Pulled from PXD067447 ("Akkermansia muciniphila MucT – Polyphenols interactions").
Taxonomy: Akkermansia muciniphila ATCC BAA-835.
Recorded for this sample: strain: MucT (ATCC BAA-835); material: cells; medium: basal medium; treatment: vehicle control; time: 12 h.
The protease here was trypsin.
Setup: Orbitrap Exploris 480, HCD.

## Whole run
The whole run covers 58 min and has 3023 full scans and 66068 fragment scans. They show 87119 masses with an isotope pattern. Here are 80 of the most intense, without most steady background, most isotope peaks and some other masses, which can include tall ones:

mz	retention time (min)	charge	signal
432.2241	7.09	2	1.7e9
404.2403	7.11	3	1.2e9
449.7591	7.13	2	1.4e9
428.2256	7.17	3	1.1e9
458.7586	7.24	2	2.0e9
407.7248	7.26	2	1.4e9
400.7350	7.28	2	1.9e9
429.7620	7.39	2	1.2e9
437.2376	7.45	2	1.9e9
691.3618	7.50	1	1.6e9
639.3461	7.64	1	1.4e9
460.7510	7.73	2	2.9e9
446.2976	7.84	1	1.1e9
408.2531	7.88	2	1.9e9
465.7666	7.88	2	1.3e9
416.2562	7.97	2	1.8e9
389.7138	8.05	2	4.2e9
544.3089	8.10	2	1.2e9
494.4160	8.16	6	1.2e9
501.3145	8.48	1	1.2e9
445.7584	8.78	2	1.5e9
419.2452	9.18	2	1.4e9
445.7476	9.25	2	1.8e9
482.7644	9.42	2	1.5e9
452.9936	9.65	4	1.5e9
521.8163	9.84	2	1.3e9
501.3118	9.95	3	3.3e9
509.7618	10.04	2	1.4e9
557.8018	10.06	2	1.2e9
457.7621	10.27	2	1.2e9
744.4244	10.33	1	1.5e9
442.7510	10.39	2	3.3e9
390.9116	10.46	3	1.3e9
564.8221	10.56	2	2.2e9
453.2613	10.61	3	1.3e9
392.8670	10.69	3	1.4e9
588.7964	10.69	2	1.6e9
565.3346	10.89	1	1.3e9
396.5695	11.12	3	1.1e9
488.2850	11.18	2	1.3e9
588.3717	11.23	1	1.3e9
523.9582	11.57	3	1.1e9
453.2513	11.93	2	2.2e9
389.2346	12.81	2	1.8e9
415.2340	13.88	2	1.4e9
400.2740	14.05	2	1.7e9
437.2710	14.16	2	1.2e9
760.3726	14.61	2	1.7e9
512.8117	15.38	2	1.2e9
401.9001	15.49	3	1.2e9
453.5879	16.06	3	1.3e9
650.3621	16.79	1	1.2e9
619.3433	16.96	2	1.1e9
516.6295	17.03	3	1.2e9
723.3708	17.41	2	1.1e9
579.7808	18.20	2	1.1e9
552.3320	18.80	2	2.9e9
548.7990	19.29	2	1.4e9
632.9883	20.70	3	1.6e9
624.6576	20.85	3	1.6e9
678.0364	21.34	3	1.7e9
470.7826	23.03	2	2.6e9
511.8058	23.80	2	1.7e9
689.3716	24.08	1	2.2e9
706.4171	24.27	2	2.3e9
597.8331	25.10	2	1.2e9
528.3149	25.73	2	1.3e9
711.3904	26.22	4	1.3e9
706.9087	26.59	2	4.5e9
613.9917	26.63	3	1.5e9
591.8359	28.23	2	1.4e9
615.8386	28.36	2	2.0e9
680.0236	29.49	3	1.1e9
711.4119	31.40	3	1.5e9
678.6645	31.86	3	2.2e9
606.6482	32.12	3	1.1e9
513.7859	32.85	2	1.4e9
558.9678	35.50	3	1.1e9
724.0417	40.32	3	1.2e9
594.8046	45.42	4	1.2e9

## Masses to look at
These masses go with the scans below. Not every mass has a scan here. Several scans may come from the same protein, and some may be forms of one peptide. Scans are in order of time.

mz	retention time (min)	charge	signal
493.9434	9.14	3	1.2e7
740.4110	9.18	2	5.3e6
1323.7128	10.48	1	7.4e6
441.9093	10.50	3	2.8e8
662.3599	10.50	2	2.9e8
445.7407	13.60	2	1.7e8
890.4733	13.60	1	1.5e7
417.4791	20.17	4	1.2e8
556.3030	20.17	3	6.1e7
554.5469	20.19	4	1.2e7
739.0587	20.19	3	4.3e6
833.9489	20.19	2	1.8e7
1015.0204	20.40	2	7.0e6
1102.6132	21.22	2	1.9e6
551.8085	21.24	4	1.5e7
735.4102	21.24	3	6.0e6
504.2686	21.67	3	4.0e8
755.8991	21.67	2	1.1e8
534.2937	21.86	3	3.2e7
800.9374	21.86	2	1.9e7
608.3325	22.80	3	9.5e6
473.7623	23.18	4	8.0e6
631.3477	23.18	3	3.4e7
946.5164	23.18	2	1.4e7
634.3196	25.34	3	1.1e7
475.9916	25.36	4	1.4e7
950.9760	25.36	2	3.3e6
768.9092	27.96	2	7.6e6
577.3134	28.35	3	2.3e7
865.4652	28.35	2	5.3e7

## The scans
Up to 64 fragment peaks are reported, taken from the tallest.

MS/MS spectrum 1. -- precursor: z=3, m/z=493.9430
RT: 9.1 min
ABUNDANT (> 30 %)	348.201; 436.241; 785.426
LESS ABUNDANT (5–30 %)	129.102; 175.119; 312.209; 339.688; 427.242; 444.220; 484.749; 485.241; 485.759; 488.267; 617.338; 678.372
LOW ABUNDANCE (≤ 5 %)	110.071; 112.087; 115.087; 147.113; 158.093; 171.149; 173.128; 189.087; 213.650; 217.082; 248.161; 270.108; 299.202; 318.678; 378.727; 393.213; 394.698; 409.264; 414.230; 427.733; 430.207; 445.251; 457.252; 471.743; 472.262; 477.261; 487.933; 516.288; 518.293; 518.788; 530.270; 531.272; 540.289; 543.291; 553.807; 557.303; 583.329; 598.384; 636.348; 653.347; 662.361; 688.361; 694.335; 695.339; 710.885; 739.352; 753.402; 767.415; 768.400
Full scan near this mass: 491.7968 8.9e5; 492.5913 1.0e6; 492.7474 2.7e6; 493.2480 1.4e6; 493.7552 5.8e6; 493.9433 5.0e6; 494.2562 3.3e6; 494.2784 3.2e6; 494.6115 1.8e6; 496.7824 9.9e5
Putative peptide: RLRPGDPATAAQAR (very high, 99%)
From: DNA-directed RNA polymerase subunit beta (rpoB, B2UQY2)
Explained peaks: 348.201 -> b6++, 785.426 -> y8, 617.338 -> y6, 175.119 -> y1, 488.267 -> precursor-NH3+++, 678.372 -> b6-NH3, 339.688 -> b6-NH3++, 427.242 -> y4-H2O, 516.288 -> y5, 553.807 -> b11++, 445.251 -> y4, 518.293 -> b10++, 409.264 -> b3-NH3, 112.087 -> imm(R-NH3), 270.108 -> int(PGD), 662.361 -> y13++, 393.213 -> y8++, 213.650 -> b3++, 767.415 -> y8-H2O, 768.400 -> y8-NH3, 158.093 -> y1-NH3

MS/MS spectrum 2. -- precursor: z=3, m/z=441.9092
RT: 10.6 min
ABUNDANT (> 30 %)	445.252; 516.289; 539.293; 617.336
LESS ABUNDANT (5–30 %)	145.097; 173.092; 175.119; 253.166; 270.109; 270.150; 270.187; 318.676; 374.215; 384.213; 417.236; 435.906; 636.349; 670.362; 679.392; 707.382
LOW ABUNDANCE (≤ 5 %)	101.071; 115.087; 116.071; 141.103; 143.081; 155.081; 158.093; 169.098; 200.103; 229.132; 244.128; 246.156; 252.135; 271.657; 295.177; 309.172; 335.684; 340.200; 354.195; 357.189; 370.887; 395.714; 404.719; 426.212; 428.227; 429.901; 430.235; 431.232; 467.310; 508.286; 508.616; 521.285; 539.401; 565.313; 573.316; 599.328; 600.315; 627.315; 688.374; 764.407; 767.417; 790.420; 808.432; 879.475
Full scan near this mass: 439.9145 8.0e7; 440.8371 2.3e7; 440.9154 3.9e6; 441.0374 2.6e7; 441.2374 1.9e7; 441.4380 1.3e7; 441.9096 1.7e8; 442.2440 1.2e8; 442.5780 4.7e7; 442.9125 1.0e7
Against scan 1, this peptide measures about 156.10 Da lighter. Shared peaks include scan 1's y1, y4, y5 and y6. Moved by the same mass, divided by the ion's charge: scan 1's b6++ to 270.150 (b5++ here).
Putative peptide: LRPGDPATAAQAR (very high, 99%)
From: DNA-directed RNA polymerase subunit beta (rpoB, B2UQY2)
Explained peaks: 539.293 -> b5, 617.336 -> y6, 445.252 -> y4, 516.289 -> y5, 707.382 -> b7, 384.213 -> y8-H2O++, 374.215 -> y3, 318.676 -> b6++, 670.362 -> y7-H2O, 435.906 -> precursor-H2O+++, 636.349 -> b6, 253.166 -> b2-NH3, 270.109 -> int(PGD), 679.392 -> a7, 270.150 -> b5++, 145.097 -> int(AT-CO), 173.092 -> int(AT), 175.119 -> y1, 688.374 -> y7, 335.684 -> y7-H2O++, 790.420 -> b8-H2O, 246.156 -> y2, 404.719 -> b8++, 395.714 -> b8-H2O++, 115.087 -> int(AA-CO), 431.232 -> b9-H2O++, 767.417 -> y8-H2O, 354.195 -> b7++, 599.328 -> y6-H2O, 141.103 -> int(PA-CO), 200.103 -> int(AQ), 357.189 -> y3-NH3, 101.071 -> imm(Q), 808.432 -> b8, 229.132 -> y2-NH3, 158.093 -> y1-NH3, 169.098 -> int(PA), 879.475 -> b9, 143.081 -> int(AA), 521.285 -> b5-H2O, 600.315 -> y6-NH3, 428.227 -> y4-NH3, 426.212 -> int(RPGD), 244.128 -> int(ATA), 309.172 -> y6++, 155.081 -> int(PG)

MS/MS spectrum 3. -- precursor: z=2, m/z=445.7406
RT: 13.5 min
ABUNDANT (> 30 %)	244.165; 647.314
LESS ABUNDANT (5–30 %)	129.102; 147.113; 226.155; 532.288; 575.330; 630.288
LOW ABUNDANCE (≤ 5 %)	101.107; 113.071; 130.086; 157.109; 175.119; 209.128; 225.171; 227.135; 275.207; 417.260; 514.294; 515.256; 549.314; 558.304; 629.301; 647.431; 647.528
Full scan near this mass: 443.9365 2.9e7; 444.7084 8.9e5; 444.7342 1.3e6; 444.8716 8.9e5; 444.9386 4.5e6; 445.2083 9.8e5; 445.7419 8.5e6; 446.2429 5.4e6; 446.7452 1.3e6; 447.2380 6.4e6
Putative peptide: RLFDDPK (very high, 99%)
From: DNA-directed RNA polymerase subunit beta (rpoB, B2UQY2)
Explained peaks: 647.314 -> b5, 244.165 -> y2, 129.102 -> y1-H2O, 532.288 -> b4, 147.113 -> y1, 226.155 -> y2-H2O, 630.288 -> b5-NH3, 130.086 -> y1-NH3, 515.256 -> b4-NH3, 101.107 -> imm(K), 417.260 -> b3, 629.301 -> b5-H2O

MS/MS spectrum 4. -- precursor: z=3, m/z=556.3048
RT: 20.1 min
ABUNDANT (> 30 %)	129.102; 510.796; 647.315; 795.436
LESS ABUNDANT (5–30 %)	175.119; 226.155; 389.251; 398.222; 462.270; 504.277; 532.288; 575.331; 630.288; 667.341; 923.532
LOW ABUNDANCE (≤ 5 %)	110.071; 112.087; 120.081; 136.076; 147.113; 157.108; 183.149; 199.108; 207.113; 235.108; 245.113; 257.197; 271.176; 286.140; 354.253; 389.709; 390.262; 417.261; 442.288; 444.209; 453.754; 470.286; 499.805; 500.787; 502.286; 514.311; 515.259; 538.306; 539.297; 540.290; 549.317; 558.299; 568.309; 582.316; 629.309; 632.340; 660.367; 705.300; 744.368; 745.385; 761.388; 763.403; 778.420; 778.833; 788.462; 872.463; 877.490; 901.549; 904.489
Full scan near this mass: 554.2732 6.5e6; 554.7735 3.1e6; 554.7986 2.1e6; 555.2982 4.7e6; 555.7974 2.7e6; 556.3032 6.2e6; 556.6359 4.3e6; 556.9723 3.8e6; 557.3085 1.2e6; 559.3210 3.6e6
Relative to scan 3, this peptide measures about 776.43 Da heavier. Recurring here: that scan's b3, b4 and b5. Moved by the same mass: scan 3's y1 to 923.532 (y7 here).
Putative peptide: RLFDDPKKYDLTR (very high, 99%)
From: DNA-directed RNA polymerase subunit beta (rpoB, B2UQY2)
Explained peaks: 647.315 -> b5, 510.796 -> y8++, 795.436 -> y6, 667.341 -> y5, 226.155 -> int(PK), 532.288 -> b4, 462.270 -> y7++, 389.251 -> y3, 504.277 -> y4, 923.532 -> y7, 630.288 -> b5-NH3, 398.222 -> y6++, 175.119 -> y1, 872.463 -> b7, 136.076 -> imm(Y), 354.253 -> int(PKK), 744.368 -> b6, 502.286 -> y8-NH3++, 120.081 -> imm(F), 515.259 -> b4-NH3, 632.340 -> int(PKKYD), 568.309 -> y9++, 257.197 -> int(KK), 629.309 -> b5-H2O, 453.754 -> y7-NH3++, 500.787 -> b8++, 417.261 -> b3, 389.709 -> y6-NH3++, 157.108 -> y1-H2O, 112.087 -> imm(R-NH3), 582.316 -> b9++

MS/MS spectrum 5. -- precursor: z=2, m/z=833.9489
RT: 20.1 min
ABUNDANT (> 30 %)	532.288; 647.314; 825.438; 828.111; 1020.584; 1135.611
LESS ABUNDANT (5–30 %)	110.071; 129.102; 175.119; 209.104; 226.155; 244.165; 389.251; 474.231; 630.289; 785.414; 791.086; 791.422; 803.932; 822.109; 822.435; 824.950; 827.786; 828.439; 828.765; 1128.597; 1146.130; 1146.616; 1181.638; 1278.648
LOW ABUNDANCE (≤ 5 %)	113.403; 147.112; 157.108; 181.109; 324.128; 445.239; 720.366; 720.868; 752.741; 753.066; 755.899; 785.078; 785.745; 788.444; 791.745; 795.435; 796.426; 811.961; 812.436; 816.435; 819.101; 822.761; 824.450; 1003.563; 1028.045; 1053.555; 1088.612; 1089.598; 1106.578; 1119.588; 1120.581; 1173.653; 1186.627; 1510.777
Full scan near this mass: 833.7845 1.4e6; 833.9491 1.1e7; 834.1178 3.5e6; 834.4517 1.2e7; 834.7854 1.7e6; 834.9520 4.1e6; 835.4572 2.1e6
The same neutral mass as scan 4, at another charge and at about the same time. The peaks in common include that scan's b4, b5, y1, y3 and y6.
Putative peptide: RLFDDPKKYDLTR (very high, 99%)
From: DNA-directed RNA polymerase subunit beta (rpoB, B2UQY2)
Explained peaks: 647.314 -> b5, 1020.584 -> y8, 825.438 -> precursor-NH3++, 532.288 -> b4, 1135.611 -> y9, 389.251 -> y3, 824.950 -> precursor-H2O++, 1278.648 -> b10, 175.119 -> y1, 630.289 -> b5-NH3, 226.155 -> int(PK), 1003.563 -> y8-NH3, 795.435 -> y6, 1510.777 -> y12, 157.108 -> y1-H2O, 755.899 -> y12++

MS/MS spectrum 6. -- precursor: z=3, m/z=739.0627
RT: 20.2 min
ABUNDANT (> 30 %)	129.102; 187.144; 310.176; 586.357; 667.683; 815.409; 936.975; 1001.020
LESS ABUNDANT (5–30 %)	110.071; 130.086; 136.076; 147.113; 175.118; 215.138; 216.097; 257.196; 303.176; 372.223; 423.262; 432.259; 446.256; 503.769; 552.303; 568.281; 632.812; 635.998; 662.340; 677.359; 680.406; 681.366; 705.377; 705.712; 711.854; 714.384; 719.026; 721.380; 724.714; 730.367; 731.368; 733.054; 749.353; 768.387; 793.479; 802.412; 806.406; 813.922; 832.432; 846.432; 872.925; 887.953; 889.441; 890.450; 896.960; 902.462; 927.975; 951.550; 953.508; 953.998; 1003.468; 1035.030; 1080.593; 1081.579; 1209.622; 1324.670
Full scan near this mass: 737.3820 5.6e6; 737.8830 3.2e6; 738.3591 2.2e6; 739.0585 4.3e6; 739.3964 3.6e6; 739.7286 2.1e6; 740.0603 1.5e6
Putative peptide: TLKKDPAHDEESALKEIYK (very high, 99%)
From: DNA-directed RNA polymerase subunit beta (rpoB, B2UQY2)
Explained peaks: 129.102 -> y1-H2O, 815.409 -> y14++, 187.144 -> a2, 667.683 -> y17+++, 936.975 -> y16++, 1001.020 -> y17++, 586.357 -> b5, 310.176 -> y2, 872.925 -> y15++, 446.256 -> b8++, 731.368 -> y12++, 147.113 -> y1, 733.054 -> precursor-H2O+++, 503.769 -> b9++, 768.387 -> b14++, 215.138 -> b2, 632.812 -> b11++, 896.960 -> b16++, 951.550 -> y8, 1324.670 -> y11, 953.508 -> b17++, 711.854 -> b13++, 705.712 -> y18+++ isotope, 568.281 -> b10++, 1035.030 -> b18++, 110.071 -> imm(H), 1080.593 -> y9, 423.262 -> y3, 552.303 -> y4, 1209.622 -> y10, 257.196 -> int(KK), 680.406 -> y5, 705.377 -> y18+++, 927.975 -> y16-H2O++, 372.223 -> int(KKD), 887.953 -> b16-H2O++, 136.076 -> imm(Y), 806.406 -> y14-H2O++, 832.432 -> b15++, 130.086 -> y1-NH3, 793.479 -> y6

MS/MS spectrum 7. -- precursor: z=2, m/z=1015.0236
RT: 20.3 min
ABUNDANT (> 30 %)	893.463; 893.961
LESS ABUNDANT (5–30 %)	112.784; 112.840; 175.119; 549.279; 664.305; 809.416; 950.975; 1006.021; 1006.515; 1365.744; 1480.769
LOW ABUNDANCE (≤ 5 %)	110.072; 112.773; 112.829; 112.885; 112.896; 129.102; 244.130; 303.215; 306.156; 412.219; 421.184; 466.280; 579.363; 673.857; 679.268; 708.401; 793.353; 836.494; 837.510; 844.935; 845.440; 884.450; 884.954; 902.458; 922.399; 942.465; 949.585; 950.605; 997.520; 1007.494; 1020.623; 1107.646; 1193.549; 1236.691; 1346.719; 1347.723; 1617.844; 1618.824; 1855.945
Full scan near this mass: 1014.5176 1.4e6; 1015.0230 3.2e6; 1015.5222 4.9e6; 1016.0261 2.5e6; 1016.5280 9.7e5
Putative peptide: KDPAHDEESALKEIYKR (very high, 99%)
From: DNA-directed RNA polymerase subunit beta (rpoB, B2UQY2)
Explained peaks: 893.961 -> y15++ isotope, 893.463 -> y15++, 1006.515 -> precursor-NH3++, 175.119 -> y1, 950.975 -> y16++, 809.416 -> y13++, 1006.021 -> precursor-H2O++, 1480.769 -> y12, 1365.744 -> y11, 664.305 -> b6, 549.279 -> b5, 884.954 -> y15-NH3++, 1236.691 -> y10, 1107.646 -> y9, 412.219 -> b4, 579.363 -> y4, 884.450 -> y15-H2O++, 836.494 -> y6, 1347.723 -> y11-H2O, 708.401 -> y5, 421.184 -> int(DPAH), 110.072 -> imm(H), 922.399 -> b8, 1617.844 -> y13, 845.440 -> y14++ isotope, 793.353 -> b7, 466.280 -> y3, 942.465 -> y16-NH3++, 844.935 -> y14++, 949.585 -> y7, 1020.623 -> y8, 244.130 -> b2, 303.215 -> y2, 306.156 -> int(PAH), 1193.549 -> b11, 679.268 -> int(PAHDEE)

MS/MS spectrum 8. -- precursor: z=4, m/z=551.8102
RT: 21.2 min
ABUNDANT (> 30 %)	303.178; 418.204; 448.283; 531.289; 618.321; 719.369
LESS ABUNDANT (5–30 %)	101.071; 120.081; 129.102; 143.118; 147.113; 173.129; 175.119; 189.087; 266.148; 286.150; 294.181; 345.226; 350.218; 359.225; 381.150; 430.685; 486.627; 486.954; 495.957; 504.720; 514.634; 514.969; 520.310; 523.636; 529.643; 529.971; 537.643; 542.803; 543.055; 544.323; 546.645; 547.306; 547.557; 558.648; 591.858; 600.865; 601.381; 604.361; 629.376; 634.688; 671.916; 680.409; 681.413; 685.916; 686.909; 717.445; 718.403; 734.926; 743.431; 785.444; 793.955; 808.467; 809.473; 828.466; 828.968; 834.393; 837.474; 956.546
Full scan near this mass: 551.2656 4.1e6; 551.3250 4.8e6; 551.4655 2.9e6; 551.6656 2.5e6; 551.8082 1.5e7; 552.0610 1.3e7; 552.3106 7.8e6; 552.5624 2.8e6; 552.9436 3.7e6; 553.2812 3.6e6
Putative peptide: VGRYKINQKLGLDTSLDQR (very high, 99%)
From: DNA-directed RNA polymerase subunit beta (rpoB, B2UQY2)
Explained peaks: 303.178 -> y2, 618.321 -> y5, 418.204 -> y3, 531.289 -> y4, 719.369 -> y6, 495.957 -> b13+++, 743.431 -> b13++, 685.916 -> b12++, 834.393 -> y7, 547.557 -> precursor-NH3++++, 629.376 -> b11++, 604.361 -> b5, 837.474 -> b15++, 547.306 -> precursor-H2O++++, 129.102 -> a2, 828.968 -> b15-H2O++ isotope, 600.865 -> b10++, 544.323 -> b9++, 828.466 -> b15-H2O++, 359.225 -> b6++, 793.955 -> b14++, 175.119 -> y1, 634.688 -> b17+++, 189.087 -> int(TS), 591.858 -> b10-H2O++, 558.648 -> b15+++, 101.071 -> imm(Q), 286.150 -> y2-NH3, 717.445 -> b6, 785.444 -> b14-NH3++, 266.148 -> y4++, 529.643 -> b14+++, 350.218 -> b6-H2O++

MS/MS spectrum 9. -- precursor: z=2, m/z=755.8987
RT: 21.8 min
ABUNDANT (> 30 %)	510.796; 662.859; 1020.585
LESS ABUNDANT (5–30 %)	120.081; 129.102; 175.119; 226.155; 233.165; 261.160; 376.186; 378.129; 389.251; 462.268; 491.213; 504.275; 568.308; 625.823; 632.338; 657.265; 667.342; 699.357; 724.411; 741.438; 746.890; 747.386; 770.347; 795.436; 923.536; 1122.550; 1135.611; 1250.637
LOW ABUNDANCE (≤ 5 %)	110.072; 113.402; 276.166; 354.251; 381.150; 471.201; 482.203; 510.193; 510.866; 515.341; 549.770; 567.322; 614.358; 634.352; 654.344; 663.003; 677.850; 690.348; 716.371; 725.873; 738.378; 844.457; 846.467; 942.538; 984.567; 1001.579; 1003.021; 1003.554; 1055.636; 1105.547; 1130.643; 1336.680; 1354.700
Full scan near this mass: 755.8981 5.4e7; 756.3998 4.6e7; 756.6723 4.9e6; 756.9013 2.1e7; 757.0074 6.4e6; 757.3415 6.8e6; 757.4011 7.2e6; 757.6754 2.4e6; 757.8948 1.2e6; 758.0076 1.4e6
Relative to scan 5, the neutral mass is about 156.10 Da lighter. Shared peaks include scan 5's y1, y3, y6, y8 and y9. Shifted by that mass: scan 5's b4 to 376.186 (b3 here), b5 to 491.213 (b4 here), b10 to 1122.550 (b9 here).
Putative peptide: LFDDPKKYDLTR (very high, 99%)
From: DNA-directed RNA polymerase subunit beta (rpoB, B2UQY2)
Explained peaks: 510.796 -> y8++, 1020.585 -> y8, 699.357 -> y11++, 389.251 -> y3, 795.436 -> y6, 667.342 -> y5, 747.386 -> precursor-NH3++, 625.823 -> y10++, 233.165 -> a2, 491.213 -> b4, 746.890 -> precursor-H2O++, 175.119 -> y1, 1250.637 -> y10, 226.155 -> int(PK), 568.308 -> y9++, 261.160 -> b2, 1122.550 -> b9, 120.081 -> imm(F), 378.129 -> int(FDD), 462.268 -> y7++, 376.186 -> b3, 504.275 -> y4, 923.536 -> y7, 1135.611 -> y9, 632.338 -> int(PKKYD), 354.251 -> int(PKK), 1003.554 -> y8-NH3, 1336.680 -> b11, 844.457 -> b7, 690.348 -> y11-H2O++, 276.166 -> y2

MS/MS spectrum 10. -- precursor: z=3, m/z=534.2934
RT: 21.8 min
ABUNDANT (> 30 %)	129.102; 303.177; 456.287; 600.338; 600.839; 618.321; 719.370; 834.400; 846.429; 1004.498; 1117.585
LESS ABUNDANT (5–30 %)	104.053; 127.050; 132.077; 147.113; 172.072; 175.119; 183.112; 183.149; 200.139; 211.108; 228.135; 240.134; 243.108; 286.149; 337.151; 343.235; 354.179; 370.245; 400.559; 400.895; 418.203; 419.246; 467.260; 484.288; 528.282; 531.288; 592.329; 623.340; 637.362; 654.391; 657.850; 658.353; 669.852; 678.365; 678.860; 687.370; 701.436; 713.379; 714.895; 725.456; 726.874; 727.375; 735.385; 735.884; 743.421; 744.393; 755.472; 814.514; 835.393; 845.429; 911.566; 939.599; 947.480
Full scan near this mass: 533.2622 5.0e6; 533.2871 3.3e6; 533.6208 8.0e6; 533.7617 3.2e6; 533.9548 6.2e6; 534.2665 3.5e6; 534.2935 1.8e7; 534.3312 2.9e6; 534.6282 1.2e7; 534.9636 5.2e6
Against scan 8, the neutral mass is about 603.35 Da lighter. Recurring here: scan 8's y1, y2, y3, y4, y5, y6 and y7.
Putative peptide: INQKLGLDTSLDQR (very high, 99%)
From: DNA-directed RNA polymerase subunit beta (rpoB, B2UQY2)
Explained peaks: 303.177 -> y2, 618.321 -> y5, 1004.498 -> y9, 719.370 -> y6, 834.400 -> y7, 1117.585 -> y10, 744.393 -> y13++, 531.288 -> y4, 418.203 -> y3, 678.860 -> y12-NH3++, 623.340 -> y11++, 528.282 -> precursor-H2O+++, 243.108 -> int(NQ), 735.884 -> y13-NH3++, 228.135 -> b2, 678.365 -> y12-H2O++, 175.119 -> y1, 484.288 -> b4, 735.385 -> y13-H2O++, 637.362 -> b6-NH3, 654.391 -> b6, 467.260 -> b4-NH3, 211.108 -> b2-NH3, 370.245 -> int(QKL), 687.370 -> y12++, 200.139 -> a2, 947.480 -> y8, 286.149 -> y2-NH3

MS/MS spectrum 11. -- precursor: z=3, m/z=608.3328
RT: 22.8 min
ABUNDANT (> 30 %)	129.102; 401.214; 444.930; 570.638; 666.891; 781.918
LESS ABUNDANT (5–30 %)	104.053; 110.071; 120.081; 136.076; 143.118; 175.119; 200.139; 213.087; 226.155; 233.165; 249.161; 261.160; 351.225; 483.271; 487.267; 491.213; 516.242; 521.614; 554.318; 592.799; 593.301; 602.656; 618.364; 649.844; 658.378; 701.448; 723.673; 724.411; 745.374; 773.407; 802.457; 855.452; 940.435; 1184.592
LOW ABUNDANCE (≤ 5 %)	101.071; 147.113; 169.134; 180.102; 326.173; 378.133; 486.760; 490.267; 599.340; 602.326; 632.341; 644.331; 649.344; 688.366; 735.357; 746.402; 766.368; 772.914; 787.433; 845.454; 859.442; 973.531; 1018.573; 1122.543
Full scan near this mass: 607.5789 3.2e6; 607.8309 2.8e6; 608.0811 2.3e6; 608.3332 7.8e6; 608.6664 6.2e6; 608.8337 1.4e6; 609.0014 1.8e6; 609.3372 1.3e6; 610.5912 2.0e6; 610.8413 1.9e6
Compared with scan 9, the neutral mass is about 312.19 Da heavier. The peaks in common include that scan's b2, b4, b9 and y1. Shifted by that mass, divided by the ion's charge: scan 9's y3 to 701.448 (y6 here), y7++ to 618.364 (y10++ here), y8++ to 666.891 (y11++ here), y9++ to 724.411 (y12++ here), y10++ to 781.918 (y13++ here).
Putative peptide: LFDDPKKYDLTRVGR (very high, 99%)
From: DNA-directed RNA polymerase subunit beta (rpoB, B2UQY2)
Explained peaks: 666.891 -> y11++, 781.918 -> y13++, 570.638 -> y14+++, 233.165 -> a2, 120.081 -> imm(F), 351.225 -> y6++, 855.452 -> y14++, 724.411 -> y12++, 136.076 -> imm(Y), 554.318 -> y9++, 175.119 -> y1, 521.614 -> y13+++, 658.378 -> y11-NH3++, 261.160 -> b2, 618.364 -> y10++, 483.271 -> y12+++, 602.656 -> precursor-NH3+++, 773.407 -> y13-NH3++, 491.213 -> b4, 226.155 -> int(PK), 701.448 -> y6, 213.087 -> int(DP), 1122.543 -> b9, 632.341 -> int(PKKYD), 602.326 -> precursor-H2O+++, 772.914 -> y13-H2O++, 490.267 -> y8++, 378.133 -> int(FDD)

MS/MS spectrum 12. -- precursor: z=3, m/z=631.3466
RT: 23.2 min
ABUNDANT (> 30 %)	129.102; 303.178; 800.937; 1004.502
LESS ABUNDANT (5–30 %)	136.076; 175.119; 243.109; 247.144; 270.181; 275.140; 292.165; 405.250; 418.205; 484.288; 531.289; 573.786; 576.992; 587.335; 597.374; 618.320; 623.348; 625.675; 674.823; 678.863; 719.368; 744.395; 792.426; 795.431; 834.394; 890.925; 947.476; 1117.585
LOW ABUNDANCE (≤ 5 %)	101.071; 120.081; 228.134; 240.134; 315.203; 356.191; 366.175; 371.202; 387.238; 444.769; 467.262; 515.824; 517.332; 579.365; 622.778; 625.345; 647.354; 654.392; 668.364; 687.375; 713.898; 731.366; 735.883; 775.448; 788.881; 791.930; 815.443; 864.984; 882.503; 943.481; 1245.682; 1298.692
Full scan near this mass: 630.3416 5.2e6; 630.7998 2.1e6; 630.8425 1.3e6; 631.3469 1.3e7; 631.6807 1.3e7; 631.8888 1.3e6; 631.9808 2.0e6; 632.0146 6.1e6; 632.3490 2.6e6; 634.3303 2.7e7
Against scan 10, this peptide measures about 291.16 Da heavier. Recurring here: scan 10's y6, y7, y8, y9, y10, y11++, y12++ and y13++. Moved by the same mass: scan 10's b4 to 775.448 (b6 here).
Putative peptide: YKINQKLGLDTSLDQR (very high, 99%)
From: DNA-directed RNA polymerase subunit beta (rpoB, B2UQY2)
Explained peaks: 303.178 -> y2, 1004.502 -> y9, 800.937 -> y14++, 834.394 -> y7, 719.368 -> y6, 136.076 -> imm(Y), 292.165 -> b2, 1117.585 -> y10, 744.395 -> y13++, 618.320 -> y5, 576.992 -> y15+++, 405.250 -> b3, 623.348 -> y11++, 795.431 -> b14++, 175.119 -> y1, 484.288 -> int(KINQ), 531.289 -> y4, 947.476 -> y8, 418.205 -> y3, 275.140 -> b2-NH3, 587.335 -> b10++, 792.426 -> y14-NH3++, 243.109 -> int(NQ), 625.675 -> precursor-NH3+++, 678.863 -> y12-NH3++, 356.191 -> int(INQ), 1245.682 -> y11, 864.984 -> y15++, 775.448 -> b6, 735.883 -> y13-NH3++, 687.375 -> y12++, 444.769 -> b7++, 371.202 -> int(NQK), 625.345 -> precursor-H2O+++, 647.354 -> b5, 387.238 -> b3-H2O, 101.071 -> imm(Q), 228.134 -> int(IN), 791.930 -> y14-H2O++

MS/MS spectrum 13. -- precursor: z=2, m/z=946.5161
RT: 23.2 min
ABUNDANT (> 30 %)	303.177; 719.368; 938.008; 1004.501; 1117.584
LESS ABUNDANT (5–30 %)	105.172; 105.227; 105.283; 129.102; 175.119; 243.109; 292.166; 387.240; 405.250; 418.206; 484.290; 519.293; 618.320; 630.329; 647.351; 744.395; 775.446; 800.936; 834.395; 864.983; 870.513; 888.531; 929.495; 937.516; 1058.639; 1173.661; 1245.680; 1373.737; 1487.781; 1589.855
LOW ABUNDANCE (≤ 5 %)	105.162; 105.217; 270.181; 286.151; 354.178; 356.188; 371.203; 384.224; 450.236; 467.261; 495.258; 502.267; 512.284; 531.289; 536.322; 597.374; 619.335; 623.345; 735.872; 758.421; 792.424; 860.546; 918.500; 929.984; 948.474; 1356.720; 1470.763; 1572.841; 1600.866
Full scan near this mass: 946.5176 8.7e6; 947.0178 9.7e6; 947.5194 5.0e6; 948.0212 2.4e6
The same neutral mass as scan 12, at another charge and at about the same time. Shared peaks include scan 12's y7, y9, y10, y11, y11++, y13++, y14++ and y15++.
Putative peptide: YKINQKLGLDTSLDQR (very high, 99%)
From: DNA-directed RNA polymerase subunit beta (rpoB, B2UQY2)
Explained peaks: 303.177 -> y2, 1004.501 -> y9, 1117.584 -> y10, 938.008 -> precursor-NH3++, 719.368 -> y6, 800.936 -> y14++, 1245.680 -> y11, 775.446 -> b6, 888.531 -> b7, 1589.855 -> b14, 834.395 -> y7, 292.166 -> b2, 1173.661 -> b10, 1487.781 -> y13, 405.250 -> b3, 744.395 -> y13++, 870.513 -> b7-H2O, 937.516 -> precursor-H2O++, 647.351 -> b5, 1373.737 -> y12, 864.983 -> y15++, 175.119 -> y1, 1058.639 -> b9, 519.293 -> b4, 243.109 -> int(NQ), 418.206 -> y3, 630.329 -> b5-NH3, 484.290 -> int(KINQ), 387.240 -> b3-H2O, 618.320 -> y5, 758.421 -> b6-NH3, 371.203 -> int(NQK), 502.267 -> b4-NH3, 1600.866 -> y14, 623.345 -> y11++, 531.289 -> y4, 1470.763 -> y13-NH3, 1572.841 -> b14-NH3, 792.424 -> y14-NH3++, 286.151 -> y2-NH3, 1356.720 -> y12-NH3

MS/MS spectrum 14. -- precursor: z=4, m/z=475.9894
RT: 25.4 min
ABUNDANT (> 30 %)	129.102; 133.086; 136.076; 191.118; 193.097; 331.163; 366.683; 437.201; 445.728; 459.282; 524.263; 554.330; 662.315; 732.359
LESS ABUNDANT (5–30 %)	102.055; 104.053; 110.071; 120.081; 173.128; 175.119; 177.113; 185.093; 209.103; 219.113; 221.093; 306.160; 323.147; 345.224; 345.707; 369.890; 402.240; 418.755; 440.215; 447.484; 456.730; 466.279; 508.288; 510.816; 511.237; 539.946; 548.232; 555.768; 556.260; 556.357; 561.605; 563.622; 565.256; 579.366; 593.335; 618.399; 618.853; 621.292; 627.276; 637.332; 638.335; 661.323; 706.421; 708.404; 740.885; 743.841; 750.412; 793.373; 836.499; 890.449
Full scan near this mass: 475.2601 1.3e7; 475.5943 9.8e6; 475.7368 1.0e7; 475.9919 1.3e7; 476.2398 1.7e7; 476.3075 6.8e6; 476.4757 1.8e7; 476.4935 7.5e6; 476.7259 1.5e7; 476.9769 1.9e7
Compared with scan 7, this peptide measures about 128.10 Da lighter. Shared peaks include that scan's y1, y3, y4, y5 and y6.
Putative peptide: DPAHDEESALKEIYKR (very high, 99%)
From: DNA-directed RNA polymerase subunit beta (rpoB, B2UQY2)
Explained peaks: 136.076 -> imm(Y), 554.330 -> y9++, 708.404 -> y5, 175.119 -> y1, 539.946 -> y13+++, 510.816 -> y8++, 110.071 -> imm(H), 563.622 -> y14+++, 466.279 -> y3, 102.055 -> imm(E), 579.366 -> y4, 836.499 -> y6, 185.093 -> a2, 418.755 -> y6++, 740.885 -> y12++, 369.890 -> y9+++, 618.853 -> y10++

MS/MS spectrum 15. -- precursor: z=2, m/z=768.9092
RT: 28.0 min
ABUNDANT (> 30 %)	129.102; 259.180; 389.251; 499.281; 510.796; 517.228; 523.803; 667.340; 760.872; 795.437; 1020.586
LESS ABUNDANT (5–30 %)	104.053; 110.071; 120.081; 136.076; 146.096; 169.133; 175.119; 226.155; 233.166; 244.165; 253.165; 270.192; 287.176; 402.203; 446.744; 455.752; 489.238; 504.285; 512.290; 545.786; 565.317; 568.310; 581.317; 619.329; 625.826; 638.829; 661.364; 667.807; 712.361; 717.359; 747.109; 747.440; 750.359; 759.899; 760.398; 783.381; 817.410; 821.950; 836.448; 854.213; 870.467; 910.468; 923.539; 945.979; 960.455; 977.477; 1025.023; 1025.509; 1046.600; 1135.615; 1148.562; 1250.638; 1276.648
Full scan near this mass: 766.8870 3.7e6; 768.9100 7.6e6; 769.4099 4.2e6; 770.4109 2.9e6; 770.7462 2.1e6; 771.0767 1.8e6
Putative peptide: (+26)-LFDDPKKYDLTR (low, 40%) / something else (low, 60%)
From: DNA-directed RNA polymerase subunit beta (rpoB, B2UQY2), if the peptide is right
Explained peaks: 1020.586 -> y8, 510.796 -> y8++, 259.180 -> a2, 517.228 -> b4, 667.340 -> y5, 389.251 -> y3, 795.437 -> y6, 1250.638 -> y10, 175.119 -> y1, 760.398 -> precursor-NH3++, 226.155 -> int(PK), 759.899 -> precursor-H2O++, 287.176 -> b2, 1148.562 -> b9, 402.203 -> b3, 489.238 -> a4, 1135.615 -> y9, 568.310 -> y9++, 504.285 -> y4, 625.826 -> y10++, 870.467 -> b7, 120.081 -> imm(F), 923.539 -> y7, 136.076 -> imm(Y)

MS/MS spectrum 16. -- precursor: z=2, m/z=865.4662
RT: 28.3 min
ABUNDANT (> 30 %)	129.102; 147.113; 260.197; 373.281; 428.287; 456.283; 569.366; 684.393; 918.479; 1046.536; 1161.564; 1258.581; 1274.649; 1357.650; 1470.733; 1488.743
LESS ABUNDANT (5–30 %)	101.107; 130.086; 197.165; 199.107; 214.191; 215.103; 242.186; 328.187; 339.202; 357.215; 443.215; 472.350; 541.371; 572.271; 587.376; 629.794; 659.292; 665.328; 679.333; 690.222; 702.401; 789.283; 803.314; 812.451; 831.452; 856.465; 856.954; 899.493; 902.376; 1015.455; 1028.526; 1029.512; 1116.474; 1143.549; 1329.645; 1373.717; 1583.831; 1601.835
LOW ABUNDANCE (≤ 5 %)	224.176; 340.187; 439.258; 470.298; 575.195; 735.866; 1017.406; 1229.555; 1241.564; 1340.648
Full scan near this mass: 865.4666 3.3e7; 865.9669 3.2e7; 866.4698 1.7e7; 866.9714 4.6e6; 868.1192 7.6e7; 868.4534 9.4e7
Putative peptide: KIDVIDQSEDDVLIK (very high, 99%)
From: DNA-directed RNA polymerase subunit beta (rpoB, B2UQY2)
Explained peaks: 129.102 -> y1-H2O, 1161.564 -> y10, 1274.649 -> y11, 1258.581 -> b11, 1357.650 -> b12, 1488.743 -> y13, 1470.733 -> b13, 260.197 -> y2, 569.366 -> b5, 147.113 -> y1, 684.393 -> b6, 1046.536 -> y9, 428.287 -> a4, 918.479 -> y8, 456.283 -> b4, 373.281 -> y3, 472.350 -> y4, 357.215 -> b3, 541.371 -> a5, 1373.717 -> y12, 856.954 -> precursor-NH3++, 629.794 -> b11++, 587.376 -> y5, 242.186 -> b2, 1029.512 -> y9-NH3, 812.451 -> b7, 856.465 -> precursor-H2O++, 328.187 -> int(IDV), 1601.835 -> y14, 1143.549 -> b10, 1028.526 -> b9, 130.086 -> y1-NH3, 702.401 -> y6, 831.452 -> y7, 339.202 -> b3-H2O, 679.333 -> b12++, 101.107 -> a1, 214.191 -> a2, 215.103 -> int(DV), 443.215 -> int(DVID), 340.187 -> b3-NH3, 735.866 -> b13++, 439.258 -> b4-NH3, 1241.564 -> b11-NH3, 224.176 -> b2-H2O

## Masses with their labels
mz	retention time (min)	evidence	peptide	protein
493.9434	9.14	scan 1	RLRPGDPATAAQAR	rpoB
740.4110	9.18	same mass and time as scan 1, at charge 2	RLRPGDPATAAQAR	rpoB
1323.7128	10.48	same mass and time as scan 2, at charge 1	LRPGDPATAAQAR	rpoB
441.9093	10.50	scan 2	LRPGDPATAAQAR	rpoB
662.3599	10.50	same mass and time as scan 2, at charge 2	LRPGDPATAAQAR	rpoB
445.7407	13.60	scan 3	RLFDDPK	rpoB
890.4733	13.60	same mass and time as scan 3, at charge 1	RLFDDPK	rpoB
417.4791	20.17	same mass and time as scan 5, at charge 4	RLFDDPKKYDLTR	rpoB
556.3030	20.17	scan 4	RLFDDPKKYDLTR	rpoB
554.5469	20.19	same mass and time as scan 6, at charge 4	TLKKDPAHDEESALKEIYK	rpoB
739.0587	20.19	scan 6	TLKKDPAHDEESALKEIYK	rpoB
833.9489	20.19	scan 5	RLFDDPKKYDLTR	rpoB
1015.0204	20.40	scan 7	KDPAHDEESALKEIYKR	rpoB
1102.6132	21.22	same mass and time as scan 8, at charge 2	VGRYKINQKLGLDTSLDQR	rpoB
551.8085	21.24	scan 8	VGRYKINQKLGLDTSLDQR	rpoB
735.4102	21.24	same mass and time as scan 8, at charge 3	VGRYKINQKLGLDTSLDQR	rpoB
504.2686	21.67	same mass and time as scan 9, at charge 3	LFDDPKKYDLTR	rpoB
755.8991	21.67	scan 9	LFDDPKKYDLTR	rpoB
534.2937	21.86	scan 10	INQKLGLDTSLDQR	rpoB
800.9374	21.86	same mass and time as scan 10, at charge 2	INQKLGLDTSLDQR	rpoB
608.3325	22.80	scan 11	LFDDPKKYDLTRVGR	rpoB
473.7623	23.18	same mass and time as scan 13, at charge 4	YKINQKLGLDTSLDQR	rpoB
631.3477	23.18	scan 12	YKINQKLGLDTSLDQR	rpoB
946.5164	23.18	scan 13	YKINQKLGLDTSLDQR	rpoB
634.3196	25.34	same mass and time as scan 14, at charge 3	DPAHDEESALKEIYKR	rpoB
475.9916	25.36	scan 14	DPAHDEESALKEIYKR	rpoB
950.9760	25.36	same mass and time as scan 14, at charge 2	DPAHDEESALKEIYKR	rpoB
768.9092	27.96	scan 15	(+26)-LFDDPKKYDLTR (only a guess)	rpoB, if the peptide is right
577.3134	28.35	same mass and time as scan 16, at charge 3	KIDVIDQSEDDVLIK	rpoB
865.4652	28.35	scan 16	KIDVIDQSEDDVLIK	rpoB

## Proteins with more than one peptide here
- Scans 1, 2, 3, 4, 5, 6, 7, 8, 9, 10, 11, 12, 13, 14 and 16: 13 peptides of DNA-directed RNA polymerase subunit beta (rpoB, B2UQY2). These scans cover residues 267-314 and 319-350 of its 1312 residues. Scan 15 may belong here too.